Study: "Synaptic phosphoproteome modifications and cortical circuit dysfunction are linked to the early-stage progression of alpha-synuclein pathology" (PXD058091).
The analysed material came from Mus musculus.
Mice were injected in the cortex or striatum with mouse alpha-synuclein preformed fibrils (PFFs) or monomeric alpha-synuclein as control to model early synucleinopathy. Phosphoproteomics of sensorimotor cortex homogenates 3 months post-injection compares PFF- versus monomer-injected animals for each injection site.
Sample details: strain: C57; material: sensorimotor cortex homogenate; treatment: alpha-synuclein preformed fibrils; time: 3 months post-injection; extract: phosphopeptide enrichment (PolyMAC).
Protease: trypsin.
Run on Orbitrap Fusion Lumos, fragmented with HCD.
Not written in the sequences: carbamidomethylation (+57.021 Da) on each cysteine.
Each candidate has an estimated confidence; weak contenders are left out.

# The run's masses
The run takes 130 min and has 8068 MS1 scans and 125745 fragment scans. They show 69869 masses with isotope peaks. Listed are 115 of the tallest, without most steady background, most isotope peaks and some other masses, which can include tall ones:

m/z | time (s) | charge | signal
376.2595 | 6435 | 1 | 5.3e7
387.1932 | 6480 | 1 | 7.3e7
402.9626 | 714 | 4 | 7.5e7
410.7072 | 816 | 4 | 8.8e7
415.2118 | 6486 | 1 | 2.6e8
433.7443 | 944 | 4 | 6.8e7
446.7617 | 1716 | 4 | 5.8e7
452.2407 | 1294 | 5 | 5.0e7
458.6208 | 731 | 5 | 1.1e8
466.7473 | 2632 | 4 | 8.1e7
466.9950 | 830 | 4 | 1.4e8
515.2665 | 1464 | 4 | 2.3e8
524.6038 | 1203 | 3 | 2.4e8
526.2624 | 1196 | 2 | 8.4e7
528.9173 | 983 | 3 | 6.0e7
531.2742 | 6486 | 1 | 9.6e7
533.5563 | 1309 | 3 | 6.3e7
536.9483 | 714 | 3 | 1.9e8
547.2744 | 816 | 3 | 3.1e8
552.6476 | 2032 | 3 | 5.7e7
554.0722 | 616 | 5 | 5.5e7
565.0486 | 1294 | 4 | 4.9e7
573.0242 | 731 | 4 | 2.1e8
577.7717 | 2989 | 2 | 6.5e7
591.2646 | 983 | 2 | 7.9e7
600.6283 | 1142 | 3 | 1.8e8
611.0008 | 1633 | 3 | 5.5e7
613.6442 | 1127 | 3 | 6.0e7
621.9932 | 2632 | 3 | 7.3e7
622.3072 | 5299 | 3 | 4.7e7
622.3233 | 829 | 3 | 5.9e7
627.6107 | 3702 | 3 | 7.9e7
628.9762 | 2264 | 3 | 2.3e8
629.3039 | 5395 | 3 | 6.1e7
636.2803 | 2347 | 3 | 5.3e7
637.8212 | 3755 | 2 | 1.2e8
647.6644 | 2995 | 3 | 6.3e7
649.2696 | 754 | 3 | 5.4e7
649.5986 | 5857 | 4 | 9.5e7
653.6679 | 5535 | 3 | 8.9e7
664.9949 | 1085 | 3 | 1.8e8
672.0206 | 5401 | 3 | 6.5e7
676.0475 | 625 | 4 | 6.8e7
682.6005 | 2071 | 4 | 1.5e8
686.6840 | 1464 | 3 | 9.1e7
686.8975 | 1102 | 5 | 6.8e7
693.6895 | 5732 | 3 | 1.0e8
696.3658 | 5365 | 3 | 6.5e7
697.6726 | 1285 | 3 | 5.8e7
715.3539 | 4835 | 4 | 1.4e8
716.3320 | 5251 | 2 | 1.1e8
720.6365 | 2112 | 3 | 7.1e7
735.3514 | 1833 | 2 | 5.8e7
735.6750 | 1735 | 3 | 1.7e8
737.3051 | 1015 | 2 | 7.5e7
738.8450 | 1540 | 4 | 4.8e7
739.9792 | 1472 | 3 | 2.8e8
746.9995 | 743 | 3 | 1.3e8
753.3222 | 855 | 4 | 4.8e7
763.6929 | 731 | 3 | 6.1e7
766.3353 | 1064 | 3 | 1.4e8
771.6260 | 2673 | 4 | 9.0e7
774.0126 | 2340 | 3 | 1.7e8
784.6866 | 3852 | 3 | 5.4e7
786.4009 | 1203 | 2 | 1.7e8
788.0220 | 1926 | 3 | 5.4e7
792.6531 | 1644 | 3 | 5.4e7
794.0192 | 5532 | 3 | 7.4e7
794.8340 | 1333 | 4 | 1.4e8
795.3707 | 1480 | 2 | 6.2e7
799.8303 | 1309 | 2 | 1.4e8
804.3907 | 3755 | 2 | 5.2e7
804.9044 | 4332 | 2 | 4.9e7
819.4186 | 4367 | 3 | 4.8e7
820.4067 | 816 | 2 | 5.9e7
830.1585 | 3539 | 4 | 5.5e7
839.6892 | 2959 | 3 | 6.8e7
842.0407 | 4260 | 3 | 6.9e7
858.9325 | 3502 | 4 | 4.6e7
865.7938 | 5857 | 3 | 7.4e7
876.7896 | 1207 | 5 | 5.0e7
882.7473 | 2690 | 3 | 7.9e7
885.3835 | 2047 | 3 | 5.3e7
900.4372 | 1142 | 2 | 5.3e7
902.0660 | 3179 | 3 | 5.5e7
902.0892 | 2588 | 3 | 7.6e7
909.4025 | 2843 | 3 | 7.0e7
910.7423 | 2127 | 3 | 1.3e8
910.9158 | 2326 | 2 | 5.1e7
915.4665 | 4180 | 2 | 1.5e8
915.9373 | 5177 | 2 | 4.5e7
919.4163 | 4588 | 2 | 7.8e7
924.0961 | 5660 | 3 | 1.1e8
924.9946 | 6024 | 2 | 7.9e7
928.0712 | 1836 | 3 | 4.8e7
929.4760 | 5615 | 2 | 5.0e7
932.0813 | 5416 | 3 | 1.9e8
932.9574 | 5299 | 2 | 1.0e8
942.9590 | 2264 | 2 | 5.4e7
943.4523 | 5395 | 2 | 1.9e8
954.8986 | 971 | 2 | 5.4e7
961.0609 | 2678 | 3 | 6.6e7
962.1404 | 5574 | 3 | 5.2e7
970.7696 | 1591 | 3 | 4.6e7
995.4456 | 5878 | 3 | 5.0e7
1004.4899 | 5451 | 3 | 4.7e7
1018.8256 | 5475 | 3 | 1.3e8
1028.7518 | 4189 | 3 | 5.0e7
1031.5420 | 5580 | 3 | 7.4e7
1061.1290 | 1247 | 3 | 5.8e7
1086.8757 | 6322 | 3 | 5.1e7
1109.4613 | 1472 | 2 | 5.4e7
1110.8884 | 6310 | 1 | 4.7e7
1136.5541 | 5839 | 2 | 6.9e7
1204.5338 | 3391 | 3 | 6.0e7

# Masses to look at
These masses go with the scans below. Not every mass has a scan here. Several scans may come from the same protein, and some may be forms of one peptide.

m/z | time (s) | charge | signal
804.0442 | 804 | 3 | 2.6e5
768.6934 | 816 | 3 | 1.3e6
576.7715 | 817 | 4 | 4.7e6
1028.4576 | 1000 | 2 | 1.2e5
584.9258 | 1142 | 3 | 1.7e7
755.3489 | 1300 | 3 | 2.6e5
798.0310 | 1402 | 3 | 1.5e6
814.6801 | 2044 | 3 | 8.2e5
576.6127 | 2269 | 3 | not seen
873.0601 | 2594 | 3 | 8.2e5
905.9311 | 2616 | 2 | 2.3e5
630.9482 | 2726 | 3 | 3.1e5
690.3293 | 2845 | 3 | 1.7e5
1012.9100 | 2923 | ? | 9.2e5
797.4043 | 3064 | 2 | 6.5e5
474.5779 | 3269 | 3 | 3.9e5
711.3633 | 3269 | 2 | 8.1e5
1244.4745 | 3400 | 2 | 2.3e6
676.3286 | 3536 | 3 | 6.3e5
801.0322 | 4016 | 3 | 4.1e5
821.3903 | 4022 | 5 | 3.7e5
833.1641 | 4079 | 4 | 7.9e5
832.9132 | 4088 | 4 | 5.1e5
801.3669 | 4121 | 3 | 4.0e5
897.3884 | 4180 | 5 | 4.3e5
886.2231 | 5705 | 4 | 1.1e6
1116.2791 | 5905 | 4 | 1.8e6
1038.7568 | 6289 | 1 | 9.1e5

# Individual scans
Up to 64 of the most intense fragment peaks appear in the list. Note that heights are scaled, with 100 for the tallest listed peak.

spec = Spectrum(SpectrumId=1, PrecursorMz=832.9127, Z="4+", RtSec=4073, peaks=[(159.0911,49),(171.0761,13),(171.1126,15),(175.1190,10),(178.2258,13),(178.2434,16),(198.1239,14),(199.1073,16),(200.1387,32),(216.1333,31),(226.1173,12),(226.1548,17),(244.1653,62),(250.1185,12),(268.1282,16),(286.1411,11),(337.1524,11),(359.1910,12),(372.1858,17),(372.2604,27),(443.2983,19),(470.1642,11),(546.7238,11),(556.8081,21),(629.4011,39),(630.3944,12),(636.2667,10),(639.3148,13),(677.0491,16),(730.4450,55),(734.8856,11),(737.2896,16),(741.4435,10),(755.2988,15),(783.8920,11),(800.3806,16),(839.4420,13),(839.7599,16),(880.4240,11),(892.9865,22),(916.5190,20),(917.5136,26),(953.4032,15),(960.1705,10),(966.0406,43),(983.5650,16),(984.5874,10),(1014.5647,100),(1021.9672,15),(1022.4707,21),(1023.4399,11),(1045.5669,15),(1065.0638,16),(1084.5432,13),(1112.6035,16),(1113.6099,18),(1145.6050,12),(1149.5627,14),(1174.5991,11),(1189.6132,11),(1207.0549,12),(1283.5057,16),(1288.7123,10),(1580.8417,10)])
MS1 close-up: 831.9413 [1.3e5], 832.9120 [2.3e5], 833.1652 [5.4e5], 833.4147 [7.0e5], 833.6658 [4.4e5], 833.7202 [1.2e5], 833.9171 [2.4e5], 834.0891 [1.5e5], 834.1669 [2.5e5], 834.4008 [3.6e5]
Annotated peaks: y2 +PK 244.1653, y3 +K 372.2604, y4 +A 443.2983, y6 +SV 629.4011, y7 +T 730.4450, y8 +W 916.5190, y9 +E 1045.5669, y10 +E 1174.5991, y16²⁺ 917.5136, y17²⁺ +P 966.0406, y18²⁺ +P 1014.5647, b2 +SK 216.1333, b4 +SS[Phospho] 470.1642, b7 +PTS 755.2988, b9 +PT 953.4032, b22²⁺ 1207.0549, y2-H2O 226.1548, b2-H2O 198.1239, b2-NH3 199.1073, b3-NH3 286.1411, b4-H3PO4 372.1858, b7-H2O 737.2896, b12-H2O 1283.5057, VA internal 171.1126, AK internal 200.1387, TSVA internal 359.1910, imm. W 159.0911
Best hit: SKSS[Phospho]PTSPTSCTPPPRPPVLEEWTSVAKPK (confidence 0.75); SKS[Phospho]SPTSPTSCTPPPRPPVLEEWTSVAKPK (confidence 0.15)
Positional isomers that this scan does not fully resolve.
From: RAS guanyl-releasing protein 2 (Rasgrp2, Q9QUG9)

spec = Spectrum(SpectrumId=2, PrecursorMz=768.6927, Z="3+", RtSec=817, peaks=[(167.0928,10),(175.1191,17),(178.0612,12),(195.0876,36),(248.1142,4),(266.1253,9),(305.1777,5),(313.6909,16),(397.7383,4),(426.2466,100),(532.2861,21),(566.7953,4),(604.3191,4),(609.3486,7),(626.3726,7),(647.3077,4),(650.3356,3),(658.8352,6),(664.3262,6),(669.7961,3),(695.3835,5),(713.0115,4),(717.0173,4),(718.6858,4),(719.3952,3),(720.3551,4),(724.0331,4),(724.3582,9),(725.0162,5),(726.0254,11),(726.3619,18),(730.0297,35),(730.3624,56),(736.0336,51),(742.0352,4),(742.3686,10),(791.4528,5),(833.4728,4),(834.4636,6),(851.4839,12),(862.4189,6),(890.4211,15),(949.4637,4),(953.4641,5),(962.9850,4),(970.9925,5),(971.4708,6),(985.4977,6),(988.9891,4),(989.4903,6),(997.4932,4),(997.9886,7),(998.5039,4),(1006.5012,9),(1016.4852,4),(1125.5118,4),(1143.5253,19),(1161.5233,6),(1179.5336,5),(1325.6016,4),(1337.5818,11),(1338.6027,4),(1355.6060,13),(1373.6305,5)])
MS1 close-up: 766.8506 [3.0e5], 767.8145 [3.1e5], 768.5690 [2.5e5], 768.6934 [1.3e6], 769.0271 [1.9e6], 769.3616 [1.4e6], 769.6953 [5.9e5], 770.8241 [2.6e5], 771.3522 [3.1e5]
Annotated peaks: y1 +R 175.1191, y5 626.3726, y5²⁺ 313.6909, y7²⁺ +PA 397.7383, y8 +G 851.4839, y8²⁺ 426.2466, y10²⁺ +PD 532.2861, b2 +GH 195.0876, b3 +A 266.1253, b7 664.3262, b9 +PE 890.4211, y5-NH3 609.3486, y5-NH3²⁺ 305.1777, y8-H2O 833.4728, y8-NH3 834.4636, y11-H3PO4²⁺ 566.7953, y13-H3PO4²⁺ 658.8352, y19-H3PO4²⁺ 970.9925, y20-H3PO4²⁺ 1006.5012, b3-H2O 248.1142, b7-NH3 647.3077, b12-H3PO4 1143.5253, b14-H3PO4 1355.6060, b21-H3PO4²⁺ 1016.4852, a2 167.0928, precursor-H3PO4³⁺ 736.0336
Best hit: GHAGGQRPEPSS[Phospho]PDGPAPPTRR (confidence 0.95)
From: GTP-binding protein REM 2 (Rem2, Q8VEL9)

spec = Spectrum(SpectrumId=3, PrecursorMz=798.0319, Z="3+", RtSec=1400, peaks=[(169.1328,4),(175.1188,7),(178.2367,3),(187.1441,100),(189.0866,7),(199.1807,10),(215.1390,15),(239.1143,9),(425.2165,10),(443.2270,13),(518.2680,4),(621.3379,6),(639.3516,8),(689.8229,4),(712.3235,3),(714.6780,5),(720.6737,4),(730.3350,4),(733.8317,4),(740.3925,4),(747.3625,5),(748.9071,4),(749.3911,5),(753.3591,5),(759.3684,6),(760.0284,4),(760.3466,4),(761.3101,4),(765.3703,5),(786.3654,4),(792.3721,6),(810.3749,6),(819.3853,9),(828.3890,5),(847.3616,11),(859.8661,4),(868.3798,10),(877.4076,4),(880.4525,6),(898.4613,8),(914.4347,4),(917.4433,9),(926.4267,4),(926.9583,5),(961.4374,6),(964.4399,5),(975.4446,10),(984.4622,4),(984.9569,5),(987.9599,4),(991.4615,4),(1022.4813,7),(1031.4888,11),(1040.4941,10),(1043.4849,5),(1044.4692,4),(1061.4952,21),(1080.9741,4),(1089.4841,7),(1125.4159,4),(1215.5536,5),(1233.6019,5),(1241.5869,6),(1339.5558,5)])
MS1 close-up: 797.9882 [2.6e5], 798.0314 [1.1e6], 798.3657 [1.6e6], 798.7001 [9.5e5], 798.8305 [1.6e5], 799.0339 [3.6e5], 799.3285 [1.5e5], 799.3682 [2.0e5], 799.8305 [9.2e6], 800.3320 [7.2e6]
Annotated peaks: y4 443.2270, y6 +PV 639.3516, y7 +T 740.3925, y9 +SA 898.4613, y10²⁺ +H 518.2680, y12 +PT 1233.6019, y21²⁺ 1089.4841, b2 +TI 215.1390, b19²⁺ 975.4446, y4-H2O 425.2165, y6-H2O 621.3379, y9-H2O 880.4525, y21-H3PO4²⁺ 1040.4941, y21-NH3²⁺ 1080.9741, b11-H3PO4 1061.4952, b13-H2O 1339.5558, b17-H3PO4²⁺ 828.3890, b17-H2O²⁺ 868.3798, b19-H3PO4²⁺ 926.4267, a2 187.1441, precursor-H3PO4³⁺ 765.3703, TS internal 189.0866, TH internal 239.1143
Best hit: TISSSSERGSS[Phospho]PTHSATPVHTSV (confidence 0.45); TISSSSERGS[Phospho]SPTHSATPVHTSV (confidence 0.10); TISS[Phospho]SSERGSSPTHSATPVHTSV (confidence 0.05); TIS[Phospho]SSSERGSSPTHSATPVHTSV (confidence 0.05); other (confidence 0.35)
Positional isomers that this scan does not fully resolve.
From: Phosphatidylinositol-3-phosphate phosphatase MTMR1 (Mtmr1, Q9Z2C4), if the peptide is right

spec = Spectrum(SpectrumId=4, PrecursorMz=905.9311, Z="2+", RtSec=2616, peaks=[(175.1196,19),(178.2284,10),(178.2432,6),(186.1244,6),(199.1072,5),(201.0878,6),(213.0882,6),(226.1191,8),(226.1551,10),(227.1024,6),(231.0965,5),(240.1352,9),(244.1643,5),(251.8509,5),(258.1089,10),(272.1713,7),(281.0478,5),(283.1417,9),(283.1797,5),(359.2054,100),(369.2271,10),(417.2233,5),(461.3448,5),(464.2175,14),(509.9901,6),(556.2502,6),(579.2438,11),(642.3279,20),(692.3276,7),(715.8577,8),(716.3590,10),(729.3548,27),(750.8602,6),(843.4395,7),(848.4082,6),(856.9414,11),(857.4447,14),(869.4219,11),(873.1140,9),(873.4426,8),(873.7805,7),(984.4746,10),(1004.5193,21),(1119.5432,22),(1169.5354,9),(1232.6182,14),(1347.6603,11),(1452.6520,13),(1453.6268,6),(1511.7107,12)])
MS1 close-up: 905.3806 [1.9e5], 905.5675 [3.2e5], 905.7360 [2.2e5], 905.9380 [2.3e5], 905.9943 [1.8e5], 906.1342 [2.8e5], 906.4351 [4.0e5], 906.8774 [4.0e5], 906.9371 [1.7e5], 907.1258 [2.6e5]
Annotated peaks: y1 +R 175.1196, y3 +PS 359.2054, y6 +PAD 642.3279, y7 +S 729.3548, y8 +K 857.4447, y9 +F 1004.5193, y10 +D 1119.5432, y11 +L 1232.6182, y12 +D 1347.6603, y15²⁺ +GKY 848.4082, b4 464.2175, b5 +D 579.2438, b6 +L 692.3276, b10 1169.5354, b13 +PAD 1452.6520, b3-H2O 283.1417, GK internal 186.1244, DP internal 213.0882
Best hit: DGKYDLDFKSPADPSR (confidence 0.99)
From: Gamma-enolase (Eno2, P17183)

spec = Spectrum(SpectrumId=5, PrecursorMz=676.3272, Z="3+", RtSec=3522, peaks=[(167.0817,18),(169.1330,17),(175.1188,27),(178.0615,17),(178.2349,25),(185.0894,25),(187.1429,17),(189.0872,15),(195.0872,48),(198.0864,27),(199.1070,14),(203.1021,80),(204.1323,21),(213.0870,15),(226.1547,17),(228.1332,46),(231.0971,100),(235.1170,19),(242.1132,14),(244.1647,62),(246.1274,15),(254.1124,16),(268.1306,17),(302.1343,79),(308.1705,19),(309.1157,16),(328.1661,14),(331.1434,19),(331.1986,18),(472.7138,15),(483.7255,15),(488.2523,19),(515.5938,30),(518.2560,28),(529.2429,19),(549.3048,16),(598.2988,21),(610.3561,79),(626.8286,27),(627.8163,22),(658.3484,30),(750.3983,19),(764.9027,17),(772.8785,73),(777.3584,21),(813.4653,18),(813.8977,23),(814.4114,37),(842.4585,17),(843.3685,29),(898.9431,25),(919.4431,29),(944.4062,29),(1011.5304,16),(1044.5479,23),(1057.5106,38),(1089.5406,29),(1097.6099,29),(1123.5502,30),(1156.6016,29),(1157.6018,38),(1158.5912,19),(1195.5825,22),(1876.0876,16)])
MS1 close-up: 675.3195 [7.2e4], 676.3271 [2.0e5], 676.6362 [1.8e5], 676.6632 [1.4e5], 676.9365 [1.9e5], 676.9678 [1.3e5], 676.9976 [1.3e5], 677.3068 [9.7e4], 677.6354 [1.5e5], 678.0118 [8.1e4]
Annotated peaks: y2 +PK 244.1647, y6 610.3561, y7 +S[Phospho] 777.3584, y11 1195.5825, y11²⁺ 598.2988, y15²⁺ 813.8977, y17²⁺ +AV 898.9431, b2 +TE 231.0971, b3 +A 302.1343, y2-H2O 226.1547, y11-H3PO4 1097.6099, y11-H3PO4²⁺ 549.3048, y15-H3PO4²⁺ 764.9027, b2-H2O 213.0870, a2 203.1021, AVC internal 331.1434
Best hit: TEAVCLSAPHLAS[Phospho]PPATPK (confidence 0.90)
From: Transcription factor Gibbin (Ahdc1, Q6PAL7)

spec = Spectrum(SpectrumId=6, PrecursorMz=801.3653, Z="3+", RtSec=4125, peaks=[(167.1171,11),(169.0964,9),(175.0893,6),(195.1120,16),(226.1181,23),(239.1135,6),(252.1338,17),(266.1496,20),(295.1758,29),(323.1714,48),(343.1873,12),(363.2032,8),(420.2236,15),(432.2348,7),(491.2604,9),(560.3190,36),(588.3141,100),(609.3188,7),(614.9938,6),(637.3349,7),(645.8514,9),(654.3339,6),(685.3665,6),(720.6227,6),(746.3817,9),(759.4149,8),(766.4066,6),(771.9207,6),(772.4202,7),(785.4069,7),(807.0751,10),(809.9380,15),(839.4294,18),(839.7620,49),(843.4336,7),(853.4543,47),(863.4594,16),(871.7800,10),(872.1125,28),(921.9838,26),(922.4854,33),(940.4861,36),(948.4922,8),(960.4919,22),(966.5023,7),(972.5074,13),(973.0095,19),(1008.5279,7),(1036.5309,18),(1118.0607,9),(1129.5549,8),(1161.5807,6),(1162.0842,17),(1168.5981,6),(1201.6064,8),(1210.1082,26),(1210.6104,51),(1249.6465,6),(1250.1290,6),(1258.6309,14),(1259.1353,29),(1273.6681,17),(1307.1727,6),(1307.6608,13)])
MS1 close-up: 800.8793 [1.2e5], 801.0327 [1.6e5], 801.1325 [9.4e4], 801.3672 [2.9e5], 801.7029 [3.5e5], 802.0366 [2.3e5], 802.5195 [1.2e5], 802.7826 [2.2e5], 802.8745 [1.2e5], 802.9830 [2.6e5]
Annotated peaks: y7 766.4066, y8 +P 863.4594, y8²⁺ 432.2348, y3-H2O 363.2032, y12-H3PO4²⁺ 609.3188, a2 175.0893
Best hit: AMFDYDKSKDS[Phospho]GLPSQGLSFK at M+1 (confidence 0.25); AMFDY[Phospho]DKSKDSGLPSQGLSFK at M+1 (confidence 0.15); AMFDYDKS[Phospho]KDSGLPSQGLSFK at M+1 (confidence 0.10); other (confidence 0.50)
Positional isomers that this scan does not fully resolve.
From: Disks large homolog 2 (Dlg2, Q91XM9), if the peptide is right

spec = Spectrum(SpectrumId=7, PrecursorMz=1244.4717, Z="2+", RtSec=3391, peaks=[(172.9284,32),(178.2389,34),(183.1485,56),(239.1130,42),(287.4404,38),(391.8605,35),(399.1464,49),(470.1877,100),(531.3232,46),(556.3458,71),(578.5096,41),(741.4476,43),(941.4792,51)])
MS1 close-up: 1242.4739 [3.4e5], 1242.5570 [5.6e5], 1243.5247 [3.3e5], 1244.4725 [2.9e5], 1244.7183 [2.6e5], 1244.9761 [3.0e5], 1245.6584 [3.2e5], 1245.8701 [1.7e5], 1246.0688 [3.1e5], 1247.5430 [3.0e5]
Annotated peaks: no ion series assigned
Best hit: none found

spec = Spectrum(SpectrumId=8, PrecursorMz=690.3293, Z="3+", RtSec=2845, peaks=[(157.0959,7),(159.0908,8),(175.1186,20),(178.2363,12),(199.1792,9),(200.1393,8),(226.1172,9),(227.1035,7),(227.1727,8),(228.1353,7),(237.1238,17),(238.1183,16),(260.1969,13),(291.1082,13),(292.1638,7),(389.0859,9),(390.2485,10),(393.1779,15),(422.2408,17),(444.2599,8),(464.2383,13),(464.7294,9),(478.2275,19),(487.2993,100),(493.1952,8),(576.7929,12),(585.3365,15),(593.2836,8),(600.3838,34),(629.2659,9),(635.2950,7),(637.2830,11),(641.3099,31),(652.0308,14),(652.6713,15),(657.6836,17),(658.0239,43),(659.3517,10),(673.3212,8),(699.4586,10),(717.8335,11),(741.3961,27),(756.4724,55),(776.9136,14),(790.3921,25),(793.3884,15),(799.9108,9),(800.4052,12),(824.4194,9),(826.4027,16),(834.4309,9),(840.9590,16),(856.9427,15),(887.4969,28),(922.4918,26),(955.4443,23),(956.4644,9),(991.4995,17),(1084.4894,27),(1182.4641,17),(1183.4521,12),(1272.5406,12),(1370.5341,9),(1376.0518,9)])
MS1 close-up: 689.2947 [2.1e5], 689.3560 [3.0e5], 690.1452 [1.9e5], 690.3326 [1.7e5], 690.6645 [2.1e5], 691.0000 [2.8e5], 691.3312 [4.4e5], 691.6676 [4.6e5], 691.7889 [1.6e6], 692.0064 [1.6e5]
Annotated peaks: y1 +R 175.1186, y3 +SK 390.2485, y4 +P 487.2993, y5 +I 600.3838, y6 +V 699.4586, y7 +G 756.4724, y8²⁺ +M 444.2599, b5 585.3365, b10 1182.4641, b12 +MG 1370.5341, b8-H3PO4 826.4027, b9-H3PO4 955.4443, b9-H3PO4²⁺ 478.2275, b10-H3PO4 1084.4894, b12-H3PO4 1272.5406
Best hit: RVTLDGDS[Phospho]EEMGVIPSKR (confidence 0.98)
From: Disks large homolog 2 (Dlg2, Q91XM9)

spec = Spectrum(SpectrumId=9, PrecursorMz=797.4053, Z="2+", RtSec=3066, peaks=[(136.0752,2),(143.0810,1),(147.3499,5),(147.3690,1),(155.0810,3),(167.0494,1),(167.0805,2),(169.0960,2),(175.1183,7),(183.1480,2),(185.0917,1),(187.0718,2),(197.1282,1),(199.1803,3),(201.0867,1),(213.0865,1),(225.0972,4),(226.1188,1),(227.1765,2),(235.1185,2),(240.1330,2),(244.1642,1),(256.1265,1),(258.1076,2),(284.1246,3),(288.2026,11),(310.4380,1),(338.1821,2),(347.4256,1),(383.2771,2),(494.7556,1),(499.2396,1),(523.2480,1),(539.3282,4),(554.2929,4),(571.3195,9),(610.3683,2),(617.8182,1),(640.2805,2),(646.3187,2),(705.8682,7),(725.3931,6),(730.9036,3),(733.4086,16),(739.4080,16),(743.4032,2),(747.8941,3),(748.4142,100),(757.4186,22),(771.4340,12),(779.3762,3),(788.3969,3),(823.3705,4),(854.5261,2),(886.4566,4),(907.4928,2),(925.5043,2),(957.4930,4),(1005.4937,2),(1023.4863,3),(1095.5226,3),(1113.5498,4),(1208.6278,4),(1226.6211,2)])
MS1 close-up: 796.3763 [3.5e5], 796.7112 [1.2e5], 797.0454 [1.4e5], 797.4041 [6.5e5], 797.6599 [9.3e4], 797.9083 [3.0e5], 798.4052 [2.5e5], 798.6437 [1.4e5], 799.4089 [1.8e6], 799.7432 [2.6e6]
Annotated peaks: y1 +R 175.1183, y2 +L 288.2026, y5 +PGE 571.3195, y7 +SL 771.4340, y8 +D 886.4566, y9 +A 957.4930, b2 +LL 227.1765, b3 +R 383.2771, b7 823.3705, b9 +SL 1023.4863, y5-NH3 554.2929, y11-H3PO4 1113.5498, b5-H3PO4 539.3282, b6-H3PO4 610.3683, b7-H3PO4 725.3931, b9-H3PO4 925.5043, b12-H3PO4 1208.6278, a2 199.1803, precursor-H3PO4²⁺ 748.4142, precursor-H2O²⁺ 788.3969, PG internal 155.0810, AD internal 187.0718, PGE internal 284.1246
Best hit: LLRSS[Phospho]ADSLPGELR (confidence 0.60); LLRS[Phospho]SADSLPGELR (confidence 0.35)
Positional isomers that this scan does not fully resolve.
From: a variant or close relative of Nuclear receptor coactivator 5 (Ncoa5, Q91W39)

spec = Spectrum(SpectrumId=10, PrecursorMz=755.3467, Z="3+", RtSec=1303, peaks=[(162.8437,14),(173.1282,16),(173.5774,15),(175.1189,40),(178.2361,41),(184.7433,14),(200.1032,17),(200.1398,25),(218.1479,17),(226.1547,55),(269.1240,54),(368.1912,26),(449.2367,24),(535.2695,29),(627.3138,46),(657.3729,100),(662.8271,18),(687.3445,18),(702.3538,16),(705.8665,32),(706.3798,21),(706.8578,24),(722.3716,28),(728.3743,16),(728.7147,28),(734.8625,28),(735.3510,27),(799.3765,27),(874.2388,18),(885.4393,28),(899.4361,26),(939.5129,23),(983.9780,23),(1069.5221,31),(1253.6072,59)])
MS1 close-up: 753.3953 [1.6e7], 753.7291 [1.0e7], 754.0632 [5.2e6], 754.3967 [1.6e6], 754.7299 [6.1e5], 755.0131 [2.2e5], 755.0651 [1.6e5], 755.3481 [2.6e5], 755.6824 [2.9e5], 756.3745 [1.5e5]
Annotated peaks: y1 +R 175.1189, y3 +HH 449.2367, y5 +HT 687.3445, y7 +PT 885.4393, y9 +PS 1069.5221, y9²⁺ 535.2695, y11 +PS 1253.6072, y11²⁺ 627.3138, y12²⁺ +A 662.8271, y14²⁺ +GS 734.8625, y15²⁺ +E 799.3765, y17²⁺ +SL 899.4361, b2 +AQ 200.1032, b3-H3PO4 269.1240, b4-H3PO4 368.1912
Best hit: AQS[Phospho]VSLEGSAPSPSPTHTHHR at M+1 (confidence 0.98)
From: RAS guanyl-releasing protein 2 (Rasgrp2, Q9QUG9)

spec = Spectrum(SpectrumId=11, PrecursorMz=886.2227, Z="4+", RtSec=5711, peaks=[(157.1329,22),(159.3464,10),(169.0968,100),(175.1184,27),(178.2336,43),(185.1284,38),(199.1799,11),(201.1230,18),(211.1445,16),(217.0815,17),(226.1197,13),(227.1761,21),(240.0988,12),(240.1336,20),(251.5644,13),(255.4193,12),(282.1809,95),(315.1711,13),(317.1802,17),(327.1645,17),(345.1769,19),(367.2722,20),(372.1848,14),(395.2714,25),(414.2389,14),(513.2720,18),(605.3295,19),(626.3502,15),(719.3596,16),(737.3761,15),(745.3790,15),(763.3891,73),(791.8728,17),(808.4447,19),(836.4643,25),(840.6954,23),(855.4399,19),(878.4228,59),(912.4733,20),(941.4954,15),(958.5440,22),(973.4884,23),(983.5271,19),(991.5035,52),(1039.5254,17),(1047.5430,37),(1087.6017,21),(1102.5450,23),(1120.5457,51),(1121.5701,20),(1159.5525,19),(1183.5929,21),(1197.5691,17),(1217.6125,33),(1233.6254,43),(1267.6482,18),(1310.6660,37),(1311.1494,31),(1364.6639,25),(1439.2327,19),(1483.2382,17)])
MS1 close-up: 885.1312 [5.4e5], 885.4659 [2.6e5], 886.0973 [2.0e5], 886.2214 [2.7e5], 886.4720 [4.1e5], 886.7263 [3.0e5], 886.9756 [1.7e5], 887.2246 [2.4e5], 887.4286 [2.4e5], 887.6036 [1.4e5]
Annotated peaks: y5 605.3295, y7 +GT 763.3891, y8 +D 878.4228, y9 +L 991.5035, y10 +E 1120.5457, y11 +L 1233.6254, y12 +M 1364.6639, b2 +IA 185.1284, b3 +P 282.1809, y6-NH3²⁺ 345.1769, y7-H2O 745.3790, y9-H2O 973.4884, y10-H2O 1102.5450, a2 157.1329, APA internal 240.1336, ENK internal 372.1848
Best hit: IAPALISSGISVVEQEKLDNLMLELDGTENKSK (confidence 0.90)
From: Gamma-enolase (Eno2, P17183)

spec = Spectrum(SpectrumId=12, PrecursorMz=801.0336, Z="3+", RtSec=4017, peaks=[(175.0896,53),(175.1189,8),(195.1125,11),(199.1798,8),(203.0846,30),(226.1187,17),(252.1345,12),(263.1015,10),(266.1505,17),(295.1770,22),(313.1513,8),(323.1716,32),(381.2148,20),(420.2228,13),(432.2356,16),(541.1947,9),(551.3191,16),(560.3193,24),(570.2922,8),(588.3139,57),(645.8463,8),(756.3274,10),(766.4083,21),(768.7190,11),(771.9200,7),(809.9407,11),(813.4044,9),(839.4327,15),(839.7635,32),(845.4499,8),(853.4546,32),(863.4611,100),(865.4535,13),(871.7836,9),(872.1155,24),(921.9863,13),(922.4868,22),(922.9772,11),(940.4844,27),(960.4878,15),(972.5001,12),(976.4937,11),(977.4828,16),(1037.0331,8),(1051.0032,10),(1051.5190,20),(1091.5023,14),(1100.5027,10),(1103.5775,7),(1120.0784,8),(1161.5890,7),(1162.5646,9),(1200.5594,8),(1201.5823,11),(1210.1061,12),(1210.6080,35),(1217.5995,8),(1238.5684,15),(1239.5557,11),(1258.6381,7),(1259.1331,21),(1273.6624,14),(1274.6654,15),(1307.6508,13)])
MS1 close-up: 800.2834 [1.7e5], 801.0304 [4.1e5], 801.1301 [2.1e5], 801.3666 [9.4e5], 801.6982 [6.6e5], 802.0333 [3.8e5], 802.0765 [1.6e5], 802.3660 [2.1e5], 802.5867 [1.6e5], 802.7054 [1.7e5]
Annotated peaks: y3 +SFK 381.2148, y5 +GL 551.3191, y7 +SQ 766.4083, y8 +P 863.4611, y8²⁺ 432.2356, y11 +S[Phospho]GL 1200.5594, b2 +AM 203.0846, y8-H2O 845.4499, y18-H3PO4²⁺ 977.4828, y19-H3PO4²⁺ 1051.0032, y19-NH3²⁺ 1091.5023, a2 175.0896, PSQ internal 313.1513, FDYD internal 541.1947
Best hit: AMFDYDKSKDS[Phospho]GLPSQGLSFK (confidence 0.80); AMFDYDKS[Phospho]KDSGLPSQGLSFK (confidence 0.10)
Positional isomers that this scan does not fully resolve.
From: Disks large homolog 2 (Dlg2, Q91XM9)

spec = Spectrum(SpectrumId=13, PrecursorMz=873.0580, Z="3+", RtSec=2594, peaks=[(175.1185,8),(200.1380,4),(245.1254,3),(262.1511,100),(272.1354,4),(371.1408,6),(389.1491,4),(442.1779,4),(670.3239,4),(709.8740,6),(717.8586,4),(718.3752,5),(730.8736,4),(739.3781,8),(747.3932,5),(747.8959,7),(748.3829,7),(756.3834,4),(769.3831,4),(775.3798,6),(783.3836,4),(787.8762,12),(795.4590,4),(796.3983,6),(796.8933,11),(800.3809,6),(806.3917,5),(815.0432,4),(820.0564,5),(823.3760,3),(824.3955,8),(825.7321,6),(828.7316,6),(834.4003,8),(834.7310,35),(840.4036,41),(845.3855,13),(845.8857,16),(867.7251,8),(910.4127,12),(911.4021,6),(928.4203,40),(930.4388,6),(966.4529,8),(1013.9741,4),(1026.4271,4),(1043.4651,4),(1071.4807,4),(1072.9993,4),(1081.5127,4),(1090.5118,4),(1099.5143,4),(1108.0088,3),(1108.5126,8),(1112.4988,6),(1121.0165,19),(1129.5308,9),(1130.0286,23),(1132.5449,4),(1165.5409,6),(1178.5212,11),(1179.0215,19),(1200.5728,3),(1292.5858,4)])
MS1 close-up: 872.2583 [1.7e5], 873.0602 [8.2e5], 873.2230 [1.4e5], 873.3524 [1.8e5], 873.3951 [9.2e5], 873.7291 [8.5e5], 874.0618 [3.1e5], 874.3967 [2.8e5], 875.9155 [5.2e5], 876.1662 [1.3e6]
Annotated peaks: y1 +R 175.1185, y2 +S 262.1511, y8 928.4203, y9 +D 1043.4651, y20²⁺ 1165.5409, b3 +[Acetyl]-MNT 389.1491, b7 800.3809, b13²⁺ 787.8762, b14²⁺ +D 845.3855, b19²⁺ 1121.0165, b20²⁺ +D 1178.5212, y2-NH3 245.1254, y8-H2O 910.4127, y8-NH3 911.4021, y9-NH3 1026.4271, b3-H2O 371.1408, b4-H2O 442.1779, b9-H3PO4 966.4529, b14-H3PO4²⁺ 796.3983, b19-NH3²⁺ 1112.4988, b20-H3PO4²⁺ 1129.5308, precursor-H3PO4³⁺ 840.4036, RD internal 272.1354, b14-H3PO4²⁺+i 796.8933, b14²⁺+i 845.8857, b20²⁺+i 1179.0215
Best hit: [Acetyl]-MNTAPSRPS[Phospho]PTRRDPYSFGDSR (confidence 0.60); [Acetyl]-MNTAPSRPSPT[Phospho]RRDPYSFGDSR (confidence 0.25); other (confidence 0.15)
Positional isomers that this scan does not fully resolve.
From: Nuclear receptor coactivator 5 (Ncoa5, Q91W39)

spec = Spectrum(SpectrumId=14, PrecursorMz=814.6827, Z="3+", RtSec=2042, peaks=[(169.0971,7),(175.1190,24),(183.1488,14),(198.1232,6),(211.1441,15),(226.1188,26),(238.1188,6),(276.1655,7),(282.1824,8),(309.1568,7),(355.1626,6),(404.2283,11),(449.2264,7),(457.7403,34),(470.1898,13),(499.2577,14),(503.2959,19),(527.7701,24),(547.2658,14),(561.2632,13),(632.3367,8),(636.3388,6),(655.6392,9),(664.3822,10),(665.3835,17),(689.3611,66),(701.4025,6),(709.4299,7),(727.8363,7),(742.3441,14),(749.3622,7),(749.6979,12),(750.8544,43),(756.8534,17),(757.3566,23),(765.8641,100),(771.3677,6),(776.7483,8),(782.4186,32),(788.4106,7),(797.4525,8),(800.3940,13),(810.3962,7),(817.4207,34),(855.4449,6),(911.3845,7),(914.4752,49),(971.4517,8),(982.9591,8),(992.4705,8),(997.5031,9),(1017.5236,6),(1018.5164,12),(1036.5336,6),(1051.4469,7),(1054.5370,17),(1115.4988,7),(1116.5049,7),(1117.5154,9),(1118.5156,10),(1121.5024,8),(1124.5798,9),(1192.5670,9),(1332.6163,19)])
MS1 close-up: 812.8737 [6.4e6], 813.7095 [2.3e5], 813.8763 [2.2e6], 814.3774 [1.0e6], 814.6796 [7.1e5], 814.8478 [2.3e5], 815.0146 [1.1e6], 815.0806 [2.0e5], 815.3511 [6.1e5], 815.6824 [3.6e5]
Annotated peaks: y1 +R 175.1190, y2 +T 276.1655, y3 +Q 404.2283, y4 +V 503.2959, y5 +E 632.3367, y6 +G 689.3611, y7 +Q 817.4207, y8 +P 914.4752, y8²⁺ 457.7403, b2 +LP 211.1441, b3 +A 282.1824, b6 +PQE 636.3388, y7-NH3 800.3940, y8-NH3²⁺ 449.2264, y9-H3PO4 997.5031, y9-H3PO4²⁺ 499.2577, y10-H3PO4 1054.5370, y10-H3PO4²⁺ 527.7701, b10-H3PO4 992.4705, a2 183.1488, PA internal 169.0971, PQ-CO internal 198.1232, PQ internal 226.1188, PQE internal 355.1626, PQED internal 470.1898
Best hit: LPAPQEDTAS[Phospho]EAGT[Phospho]PQGEVQTR (confidence 0.70); LPAPQEDT[Phospho]ASEAGT[Phospho]PQGEVQTR (confidence 0.30)
Positional isomers that this scan does not fully resolve.
From: RNA-binding protein Raly (Raly, Q64012)

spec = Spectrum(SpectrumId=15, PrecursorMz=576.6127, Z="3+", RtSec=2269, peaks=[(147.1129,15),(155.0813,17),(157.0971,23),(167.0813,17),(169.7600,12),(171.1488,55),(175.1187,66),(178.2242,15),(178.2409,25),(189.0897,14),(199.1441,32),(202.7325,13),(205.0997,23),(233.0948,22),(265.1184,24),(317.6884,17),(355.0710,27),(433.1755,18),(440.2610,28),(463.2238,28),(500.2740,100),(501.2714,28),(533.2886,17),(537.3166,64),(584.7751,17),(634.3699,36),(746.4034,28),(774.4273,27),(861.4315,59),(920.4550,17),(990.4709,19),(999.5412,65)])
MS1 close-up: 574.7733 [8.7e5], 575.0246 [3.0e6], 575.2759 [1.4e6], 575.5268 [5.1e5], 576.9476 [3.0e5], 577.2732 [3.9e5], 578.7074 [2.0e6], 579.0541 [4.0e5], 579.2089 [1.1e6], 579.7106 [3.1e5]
Annotated peaks: y1 +R 175.1187, y4 +PPA 440.2610, y5 +P 537.3166, y6 +P 634.3699, y6²⁺ 317.6884, b2 +VV 199.1441, y8-H3PO4 774.4273, y9-H2O²⁺ 463.2238, y11-H3PO4 999.5412, y11-H3PO4²⁺ 500.2740, a2 171.1488, PG internal 155.0813, TM-CO internal 205.0997, TM internal 233.0948, TMAE internal 433.1755
Best hit: VVTMAEPGAAS[Phospho]PPPPAR (confidence 0.90)
From: Transmembrane protein 145 (Tmem145, Q8C4U2)

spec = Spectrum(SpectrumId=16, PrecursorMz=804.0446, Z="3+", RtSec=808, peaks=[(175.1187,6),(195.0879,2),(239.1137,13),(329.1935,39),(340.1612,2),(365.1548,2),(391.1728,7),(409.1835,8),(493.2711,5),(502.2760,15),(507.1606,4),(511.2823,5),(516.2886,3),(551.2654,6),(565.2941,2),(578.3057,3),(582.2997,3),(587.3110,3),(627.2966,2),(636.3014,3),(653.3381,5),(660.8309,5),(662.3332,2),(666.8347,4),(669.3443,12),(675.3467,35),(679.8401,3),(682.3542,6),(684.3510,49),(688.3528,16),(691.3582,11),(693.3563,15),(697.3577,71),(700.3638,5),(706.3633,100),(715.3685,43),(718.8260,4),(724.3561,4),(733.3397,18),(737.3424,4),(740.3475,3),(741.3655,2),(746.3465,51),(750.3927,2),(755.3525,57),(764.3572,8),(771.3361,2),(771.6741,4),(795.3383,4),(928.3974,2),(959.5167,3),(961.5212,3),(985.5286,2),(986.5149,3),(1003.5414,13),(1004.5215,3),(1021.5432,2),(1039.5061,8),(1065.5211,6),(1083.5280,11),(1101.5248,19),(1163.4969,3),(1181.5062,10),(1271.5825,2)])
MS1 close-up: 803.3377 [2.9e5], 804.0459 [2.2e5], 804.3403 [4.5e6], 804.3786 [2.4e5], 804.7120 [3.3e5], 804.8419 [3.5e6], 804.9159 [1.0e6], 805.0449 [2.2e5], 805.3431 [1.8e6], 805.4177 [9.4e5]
Annotated peaks: y10 959.5167, b23-H3PO4²⁺ 1083.5280
Best hit: S[Phospho]EKPAQSASSPEATSGSAGPVEKK (confidence 0.25); SEKPAQSASS[Phospho]PEATSGSAGPVEKK (confidence 0.10); SEKPAQSASSPEAT[Phospho]SGSAGPVEKK (confidence 0.10); other (confidence 0.55)
Positional isomers that this scan does not fully resolve.
From: Histone-lysine N-methyltransferase NSD3 (Nsd3, Q6P2L6), if the peptide is right

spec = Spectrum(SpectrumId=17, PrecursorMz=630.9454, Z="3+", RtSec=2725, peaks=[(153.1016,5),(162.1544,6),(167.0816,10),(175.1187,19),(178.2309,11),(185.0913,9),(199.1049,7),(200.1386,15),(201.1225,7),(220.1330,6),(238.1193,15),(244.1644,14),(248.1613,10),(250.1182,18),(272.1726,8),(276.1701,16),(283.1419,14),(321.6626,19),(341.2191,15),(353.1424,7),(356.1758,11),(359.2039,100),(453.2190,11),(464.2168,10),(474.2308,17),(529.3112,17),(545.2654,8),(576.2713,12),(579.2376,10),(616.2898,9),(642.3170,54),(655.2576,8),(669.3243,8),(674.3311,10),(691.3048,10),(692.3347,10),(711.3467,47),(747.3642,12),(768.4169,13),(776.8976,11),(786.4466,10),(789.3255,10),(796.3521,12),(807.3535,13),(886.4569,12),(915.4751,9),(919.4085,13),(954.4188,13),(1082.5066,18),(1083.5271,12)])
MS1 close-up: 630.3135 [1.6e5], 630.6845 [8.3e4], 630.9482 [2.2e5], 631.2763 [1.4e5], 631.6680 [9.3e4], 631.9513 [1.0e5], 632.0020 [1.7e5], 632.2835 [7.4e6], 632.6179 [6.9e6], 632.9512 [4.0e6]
Relative to scan 4, the neutral mass is about 79.97 Da heavier. Recurring here: that scan's b4, b5, b6, y1, y3 and y6.
Annotated peaks: y1 +R 175.1187, y3 +PS 359.2039, y4 +D 474.2308, y5 +A 545.2654, y6 +P 642.3170, y6²⁺ 321.6626, b4 464.2168, b5 +D 579.2376, b6 +L 692.3347, b7 +D 807.3535, b8 +F 954.4188, b9 +K 1082.5066, y7-H3PO4 711.3467, y7-H3PO4²⁺ 356.1758, y8-H2O 919.4085, b3-H2O 283.1419, b10-H3PO4²⁺ 576.2713, PS-H2O internal 167.0816, PS internal 185.0913, FK internal 276.1701
Best hit: DGKYDLDFKS[Phospho]PADPSR (confidence 0.99)
From: Gamma-enolase (Eno2, P17183)

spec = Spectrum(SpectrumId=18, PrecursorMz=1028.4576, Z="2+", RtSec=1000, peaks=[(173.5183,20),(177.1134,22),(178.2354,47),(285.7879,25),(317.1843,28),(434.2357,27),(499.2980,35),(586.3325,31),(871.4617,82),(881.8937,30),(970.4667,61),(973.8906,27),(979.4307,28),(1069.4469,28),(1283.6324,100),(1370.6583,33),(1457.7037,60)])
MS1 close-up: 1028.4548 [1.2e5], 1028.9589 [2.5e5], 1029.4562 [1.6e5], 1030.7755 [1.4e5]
Annotated peaks: y5 499.2980, y6 +S 586.3325, y9 +PST 871.4617, y13 1283.6324, y14 +S 1370.6583, y15 +S 1457.7037
Best hit: S[Phospho]SSKESSPNSNPSTSPGGIR (confidence 0.35); SSS[Phospho]KESSPNSNPSTSPGGIR (confidence 0.30); SS[Phospho]SKESSPNSNPSTSPGGIR (confidence 0.25)
Positional isomers that this scan does not fully resolve.
From: 5'-AMP-activated protein kinase subunit gamma-2 (Prkag2, Q91WG5)

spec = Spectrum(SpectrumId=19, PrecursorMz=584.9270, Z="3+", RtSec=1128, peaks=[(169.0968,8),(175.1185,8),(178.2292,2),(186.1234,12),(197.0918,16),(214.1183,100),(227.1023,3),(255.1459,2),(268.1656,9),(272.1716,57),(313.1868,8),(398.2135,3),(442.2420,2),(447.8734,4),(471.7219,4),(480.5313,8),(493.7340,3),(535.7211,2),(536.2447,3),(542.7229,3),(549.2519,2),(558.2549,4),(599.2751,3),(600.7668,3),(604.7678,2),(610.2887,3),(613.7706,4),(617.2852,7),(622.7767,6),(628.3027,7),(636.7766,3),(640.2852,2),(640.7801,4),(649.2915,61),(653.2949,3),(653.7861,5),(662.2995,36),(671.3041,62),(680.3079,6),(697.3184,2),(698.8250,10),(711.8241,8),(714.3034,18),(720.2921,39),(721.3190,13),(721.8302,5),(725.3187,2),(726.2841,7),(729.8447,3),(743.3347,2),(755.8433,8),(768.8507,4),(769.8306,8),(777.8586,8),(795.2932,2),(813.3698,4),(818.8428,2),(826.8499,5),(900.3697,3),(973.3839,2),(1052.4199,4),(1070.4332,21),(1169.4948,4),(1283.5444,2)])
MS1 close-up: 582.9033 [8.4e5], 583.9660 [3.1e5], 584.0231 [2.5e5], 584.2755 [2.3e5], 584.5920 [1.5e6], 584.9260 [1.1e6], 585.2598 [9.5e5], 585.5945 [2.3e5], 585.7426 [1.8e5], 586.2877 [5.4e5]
Annotated peaks: y6 653.2949, y12²⁺ 720.2921, y12³⁺ 480.5313, y13²⁺ +V 769.8306, y14²⁺ +N 826.8499, b2 +VN 214.1183, b3 +V 313.1868, y12-H3PO4²⁺ 671.3041, y14-H3PO4²⁺ 777.8586, b2-NH3 197.0918, b10-NH3 1169.4948, a2 186.1234
Best hit: VNVTNEFKS[Phospho]SGNTM[Oxidation]K at M+1 (confidence 0.50); VNVTNEFKSS[Phospho]GNTM[Oxidation]K at M+1 (confidence 0.10); other (confidence 0.40)
Positional isomers that this scan does not fully resolve.
From: Cubilin (Cubn, Q9JLB4), if the peptide is right

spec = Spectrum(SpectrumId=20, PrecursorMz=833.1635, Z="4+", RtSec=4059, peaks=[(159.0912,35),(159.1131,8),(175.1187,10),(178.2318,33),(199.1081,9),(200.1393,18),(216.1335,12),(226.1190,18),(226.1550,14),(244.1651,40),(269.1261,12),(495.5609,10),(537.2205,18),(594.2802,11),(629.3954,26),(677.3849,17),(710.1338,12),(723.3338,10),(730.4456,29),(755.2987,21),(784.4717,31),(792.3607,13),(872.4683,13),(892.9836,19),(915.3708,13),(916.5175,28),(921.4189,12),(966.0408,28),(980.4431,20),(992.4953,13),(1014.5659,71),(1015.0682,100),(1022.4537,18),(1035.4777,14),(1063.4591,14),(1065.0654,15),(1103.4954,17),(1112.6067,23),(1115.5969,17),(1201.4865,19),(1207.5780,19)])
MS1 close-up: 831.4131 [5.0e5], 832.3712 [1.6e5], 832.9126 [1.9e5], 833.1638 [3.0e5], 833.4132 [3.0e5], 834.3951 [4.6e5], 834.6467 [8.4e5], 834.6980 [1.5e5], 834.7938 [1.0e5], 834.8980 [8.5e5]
Annotated peaks: y2 +PK 244.1651, y6 629.3954, y7 +T 730.4456, y8 +W 916.5175, y17²⁺ 966.0408, y18²⁺ +P 1014.5659, b2 +SK 216.1335, b7 755.2987, y2-H2O 226.1550, b2-NH3 199.1081, imm. W 159.0912, y18²⁺+i 1015.0682
Best hit: SKSS[Phospho]PTSPTSCTPPPRPPVLEEWTSVAKPK at M+1 (confidence 0.45); SKSSPTS[Phospho]PTSCTPPPRPPVLEEWTSVAKPK at M+1 (confidence 0.20); SKS[Phospho]SPTSPTSCTPPPRPPVLEEWTSVAKPK at M+1 (confidence 0.10); other (confidence 0.25)
Positional isomers that this scan does not fully resolve.
From: RAS guanyl-releasing protein 2 (Rasgrp2, Q9QUG9), if the peptide is right

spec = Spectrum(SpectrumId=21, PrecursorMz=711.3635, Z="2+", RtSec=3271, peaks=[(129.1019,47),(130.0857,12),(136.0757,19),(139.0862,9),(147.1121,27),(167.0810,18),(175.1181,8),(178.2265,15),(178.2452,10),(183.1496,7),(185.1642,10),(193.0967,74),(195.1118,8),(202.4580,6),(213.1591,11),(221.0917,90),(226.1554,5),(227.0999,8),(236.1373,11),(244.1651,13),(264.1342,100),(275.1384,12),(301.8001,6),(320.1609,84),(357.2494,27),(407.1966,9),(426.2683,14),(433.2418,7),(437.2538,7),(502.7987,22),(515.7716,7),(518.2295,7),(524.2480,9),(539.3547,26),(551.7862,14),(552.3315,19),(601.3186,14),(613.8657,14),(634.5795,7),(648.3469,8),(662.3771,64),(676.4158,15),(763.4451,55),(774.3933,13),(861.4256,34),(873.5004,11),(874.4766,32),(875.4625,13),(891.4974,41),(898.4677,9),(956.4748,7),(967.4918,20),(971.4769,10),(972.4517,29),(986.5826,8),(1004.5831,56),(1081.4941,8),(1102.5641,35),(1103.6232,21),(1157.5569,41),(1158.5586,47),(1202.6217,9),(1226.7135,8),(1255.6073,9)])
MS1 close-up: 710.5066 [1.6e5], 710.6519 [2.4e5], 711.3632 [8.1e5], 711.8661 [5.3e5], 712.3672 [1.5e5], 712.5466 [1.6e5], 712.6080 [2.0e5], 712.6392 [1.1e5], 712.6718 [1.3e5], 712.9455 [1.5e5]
Annotated peaks: y1 +K 147.1121, y3 +PL 357.2494, y4 +S[Phospho] 524.2480, y6 +HI 774.3933, y7 +S 861.4256, y9 +LQ 1102.5641, y9²⁺ 551.7862, y10²⁺ +V 601.3186, b2 +GY 221.0917, b3 +V 320.1609, b4 +L 433.2418, b8 898.4677, y1-H2O 129.1019, y1-NH3 130.0857, y4-H3PO4 426.2683, y5-H3PO4 539.3547, y6-H3PO4 676.4158, y7-H3PO4 763.4451, y8-H3PO4 891.4974, y8-H2O 971.4769, y8-NH3 972.4517, y9-H3PO4 1004.5831, y9-H3PO4²⁺ 502.7987, y10-H3PO4²⁺ 552.3315, b9-H3PO4 967.4918, a2 193.0967, precursor-H3PO4²⁺ 662.3771, VL-CO internal 185.1642, VL internal 213.1591, imm. Y 136.0757
Best hit: GYVLQSHIS[Phospho]PLK (confidence 0.98)
From: Disks large homolog 2 (Dlg2, Q91XM9)

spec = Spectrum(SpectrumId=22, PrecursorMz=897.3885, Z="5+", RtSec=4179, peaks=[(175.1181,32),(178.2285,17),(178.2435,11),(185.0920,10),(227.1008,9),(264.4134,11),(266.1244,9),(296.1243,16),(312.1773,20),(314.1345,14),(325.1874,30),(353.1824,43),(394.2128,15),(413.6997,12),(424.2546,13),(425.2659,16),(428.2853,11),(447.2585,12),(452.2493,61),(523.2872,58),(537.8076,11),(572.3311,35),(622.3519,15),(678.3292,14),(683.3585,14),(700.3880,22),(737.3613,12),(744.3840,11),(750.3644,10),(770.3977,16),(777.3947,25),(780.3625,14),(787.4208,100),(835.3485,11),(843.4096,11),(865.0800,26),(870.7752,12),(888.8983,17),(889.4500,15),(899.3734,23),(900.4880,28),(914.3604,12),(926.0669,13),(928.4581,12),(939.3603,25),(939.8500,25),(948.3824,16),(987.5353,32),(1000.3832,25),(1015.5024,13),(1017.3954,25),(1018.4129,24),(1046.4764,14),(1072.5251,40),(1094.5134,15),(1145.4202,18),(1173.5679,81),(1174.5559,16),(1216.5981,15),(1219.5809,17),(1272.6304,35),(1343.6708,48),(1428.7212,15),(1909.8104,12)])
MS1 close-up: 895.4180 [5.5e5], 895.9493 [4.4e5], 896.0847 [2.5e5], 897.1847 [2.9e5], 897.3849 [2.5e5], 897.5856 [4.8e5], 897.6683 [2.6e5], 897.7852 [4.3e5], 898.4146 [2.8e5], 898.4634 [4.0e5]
Annotated peaks: y1 +R 175.1181, y2 +H 312.1773, y3 +L 425.2659, y4 +F 572.3311, y5 +Q 700.3880, y6 +S 787.4208, y6²⁺ 394.2128, y8 +SI 987.5353, y12 1428.7212, b8 948.3824, y5-NH3 683.3585, y6-NH3 770.3977, b9-H3PO4 1017.3954, PSE-H2O internal 296.1243, PSE internal 314.1345
Best hit: QSQCAGRCS[Phospho]PPRCWT[Phospho]PSEPESVHQAPDTQSISQFLHR at M+1 (confidence 0.40); QSQCAGRCS[Phospho]PPRCWTPS[Phospho]EPESVHQAPDTQSISQFLHR at M+1 (confidence 0.15); QSQCAGRCS[Phospho]PPRCWTPSEPES[Phospho]VHQAPDTQSISQFLHR at M+1 (confidence 0.10); QS[Phospho]QCAGRCSPPRCWT[Phospho]PSEPESVHQAPDTQSISQFLHR at M+1 (confidence 0.05); other (confidence 0.30)
Positional isomers that this scan does not fully resolve.
From: Transcription factor Gibbin (Ahdc1, Q6PAL7), if the peptide is right

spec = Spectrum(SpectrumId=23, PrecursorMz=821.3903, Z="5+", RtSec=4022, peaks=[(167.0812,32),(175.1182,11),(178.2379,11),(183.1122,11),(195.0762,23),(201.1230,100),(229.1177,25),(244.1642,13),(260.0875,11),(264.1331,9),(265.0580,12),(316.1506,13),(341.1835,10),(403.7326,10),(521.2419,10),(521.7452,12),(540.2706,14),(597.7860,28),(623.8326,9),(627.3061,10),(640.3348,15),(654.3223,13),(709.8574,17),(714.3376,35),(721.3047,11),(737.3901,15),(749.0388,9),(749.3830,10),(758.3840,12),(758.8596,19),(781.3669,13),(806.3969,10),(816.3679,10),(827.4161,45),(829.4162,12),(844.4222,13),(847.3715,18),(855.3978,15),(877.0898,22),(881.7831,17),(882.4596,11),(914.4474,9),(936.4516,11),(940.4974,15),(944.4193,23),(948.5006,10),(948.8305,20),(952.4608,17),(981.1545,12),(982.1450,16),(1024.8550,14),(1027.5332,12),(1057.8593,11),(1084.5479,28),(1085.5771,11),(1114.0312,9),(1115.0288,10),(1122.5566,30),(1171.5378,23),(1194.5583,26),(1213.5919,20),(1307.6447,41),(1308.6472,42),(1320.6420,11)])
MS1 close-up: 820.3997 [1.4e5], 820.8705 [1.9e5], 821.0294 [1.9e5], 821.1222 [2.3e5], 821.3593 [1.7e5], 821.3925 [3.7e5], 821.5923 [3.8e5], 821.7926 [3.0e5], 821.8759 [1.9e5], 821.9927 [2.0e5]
Annotated peaks: y2 +PK 244.1642, y13²⁺ 758.8596, y14²⁺ +D 816.3679, y21²⁺ 1171.5378, y21³⁺ 781.3669, y25³⁺ 914.4474, y27³⁺ +SL 981.1545, b2 +DL 229.1177, b3 +S 316.1506, y9-H2O²⁺ 521.7452, y11-H3PO4²⁺ 623.8326, y13-H3PO4²⁺ 709.8574, y20-H2O²⁺ 1114.0312, y21-H3PO4²⁺ 1122.5566, a2 201.1230, SGD internal 260.0875
Best hit: DLSGDSGTAEDLSLLSAKPQDVGTLDGDQRHEAKSPS[Phospho]PK at M+1 (confidence 0.40); DLSGDSGTAEDLSLLSAKPQDVGTLDGDQRHEAKS[Phospho]PSPK at M+1 (confidence 0.20); other (confidence 0.40)
Positional isomers that this scan does not fully resolve.
From: Opioid growth factor receptor (Ogfr, Q99PG2), if the peptide is right

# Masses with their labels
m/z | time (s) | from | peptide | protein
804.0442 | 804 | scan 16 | S[Phospho]EKPAQSASSPEATSGSAGPVEKK (only a guess) | Nsd3, if the peptide is right
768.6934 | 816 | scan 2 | GHAGGQRPEPSS[Phospho]PDGPAPPTRR | Rem2
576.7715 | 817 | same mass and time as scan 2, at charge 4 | GHAGGQRPEPSS[Phospho]PDGPAPPTRR | Rem2
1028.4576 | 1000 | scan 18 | S[Phospho]SSKESSPNSNPSTSPGGIR (site uncertain) | Prkag2
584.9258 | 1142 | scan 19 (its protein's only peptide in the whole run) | VNVTNEFKS[Phospho]SGNTM[Oxidation]K at M+1 (only a guess) | Cubn, if the peptide is right (rests on one peptide)
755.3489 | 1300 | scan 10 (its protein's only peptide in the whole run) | AQS[Phospho]VSLEGSAPSPSPTHTHHR at M+1 | Rasgrp2 (rests on one peptide)
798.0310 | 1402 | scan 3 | TISSSSERGSS[Phospho]PTHSATPVHTSV (only a guess) | Mtmr1, if the peptide is right
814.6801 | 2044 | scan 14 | LPAPQEDTAS[Phospho]EAGT[Phospho]PQGEVQTR (site uncertain) | Raly
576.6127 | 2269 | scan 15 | VVTMAEPGAAS[Phospho]PPPPAR | Tmem145
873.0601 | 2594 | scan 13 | [Acetyl]-MNTAPSRPS[Phospho]PTRRDPYSFGDSR (site uncertain) | Ncoa5
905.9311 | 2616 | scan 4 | DGKYDLDFKSPADPSR | Eno2
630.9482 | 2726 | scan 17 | DGKYDLDFKS[Phospho]PADPSR | Eno2
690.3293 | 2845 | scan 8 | RVTLDGDS[Phospho]EEMGVIPSKR | Dlg2
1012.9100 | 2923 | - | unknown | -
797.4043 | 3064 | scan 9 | LLRSS[Phospho]ADSLPGELR (site uncertain) | a variant or close relative of Ncoa5
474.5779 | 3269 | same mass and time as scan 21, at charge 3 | GYVLQSHIS[Phospho]PLK | Dlg2
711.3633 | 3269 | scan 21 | GYVLQSHIS[Phospho]PLK | Dlg2
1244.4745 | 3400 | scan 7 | unknown | -
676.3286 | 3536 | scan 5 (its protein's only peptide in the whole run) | TEAVCLSAPHLAS[Phospho]PPATPK | Ahdc1 (rests on one peptide)
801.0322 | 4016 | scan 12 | AMFDYDKSKDS[Phospho]GLPSQGLSFK (site uncertain) | Dlg2
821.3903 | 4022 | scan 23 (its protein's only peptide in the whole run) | DLSGDSGTAEDLSLLSAKPQDVGTLDGDQRHEAKSPS[Phospho]PK at M+1 (only a guess) | Ogfr, if the peptide is right (rests on one peptide)
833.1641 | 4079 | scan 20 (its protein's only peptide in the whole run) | SKSS[Phospho]PTSPTSCTPPPRPPVLEEWTSVAKPK at M+1 (only a guess) | Rasgrp2, if the peptide is right (rests on one peptide)
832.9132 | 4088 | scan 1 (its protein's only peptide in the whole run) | SKSS[Phospho]PTSPTSCTPPPRPPVLEEWTSVAKPK (site uncertain) | Rasgrp2 (rests on one peptide)
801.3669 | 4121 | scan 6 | AMFDYDKSKDS[Phospho]GLPSQGLSFK at M+1 (only a guess) | Dlg2, if the peptide is right
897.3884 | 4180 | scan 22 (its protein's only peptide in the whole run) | QSQCAGRCS[Phospho]PPRCWT[Phospho]PSEPESVHQAPDTQSISQFLHR at M+1 (only a guess) | Ahdc1, if the peptide is right (rests on one peptide)
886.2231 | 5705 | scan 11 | IAPALISSGISVVEQEKLDNLMLELDGTENKSK | Eno2
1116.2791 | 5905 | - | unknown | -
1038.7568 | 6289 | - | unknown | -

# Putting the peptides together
- Scans 1 and 10: 2 peptides of RAS guanyl-releasing protein 2 (Rasgrp2, Q9QUG9). These scans cover residues 388-417 and 552-572 of its 608 residues. Scan 20 may belong here too.
- Scans 4, 11 and 17: 2 peptides of Gamma-enolase (Eno2, P17183). These scans cover residues 73-105 and 254-269 of its 434 residues.
- Scans 8, 12 and 21: 3 peptides of Disks large homolog 2 (Dlg2, Q91XM9). These scans cover residues 57-68, 543-563 and 583-600 of its 852 residues. Scan 6 may belong here too.
- Scans 9 and 13: 2 peptides of Nuclear receptor coactivator 5 (Ncoa5, Q91W39) or of its close relatives.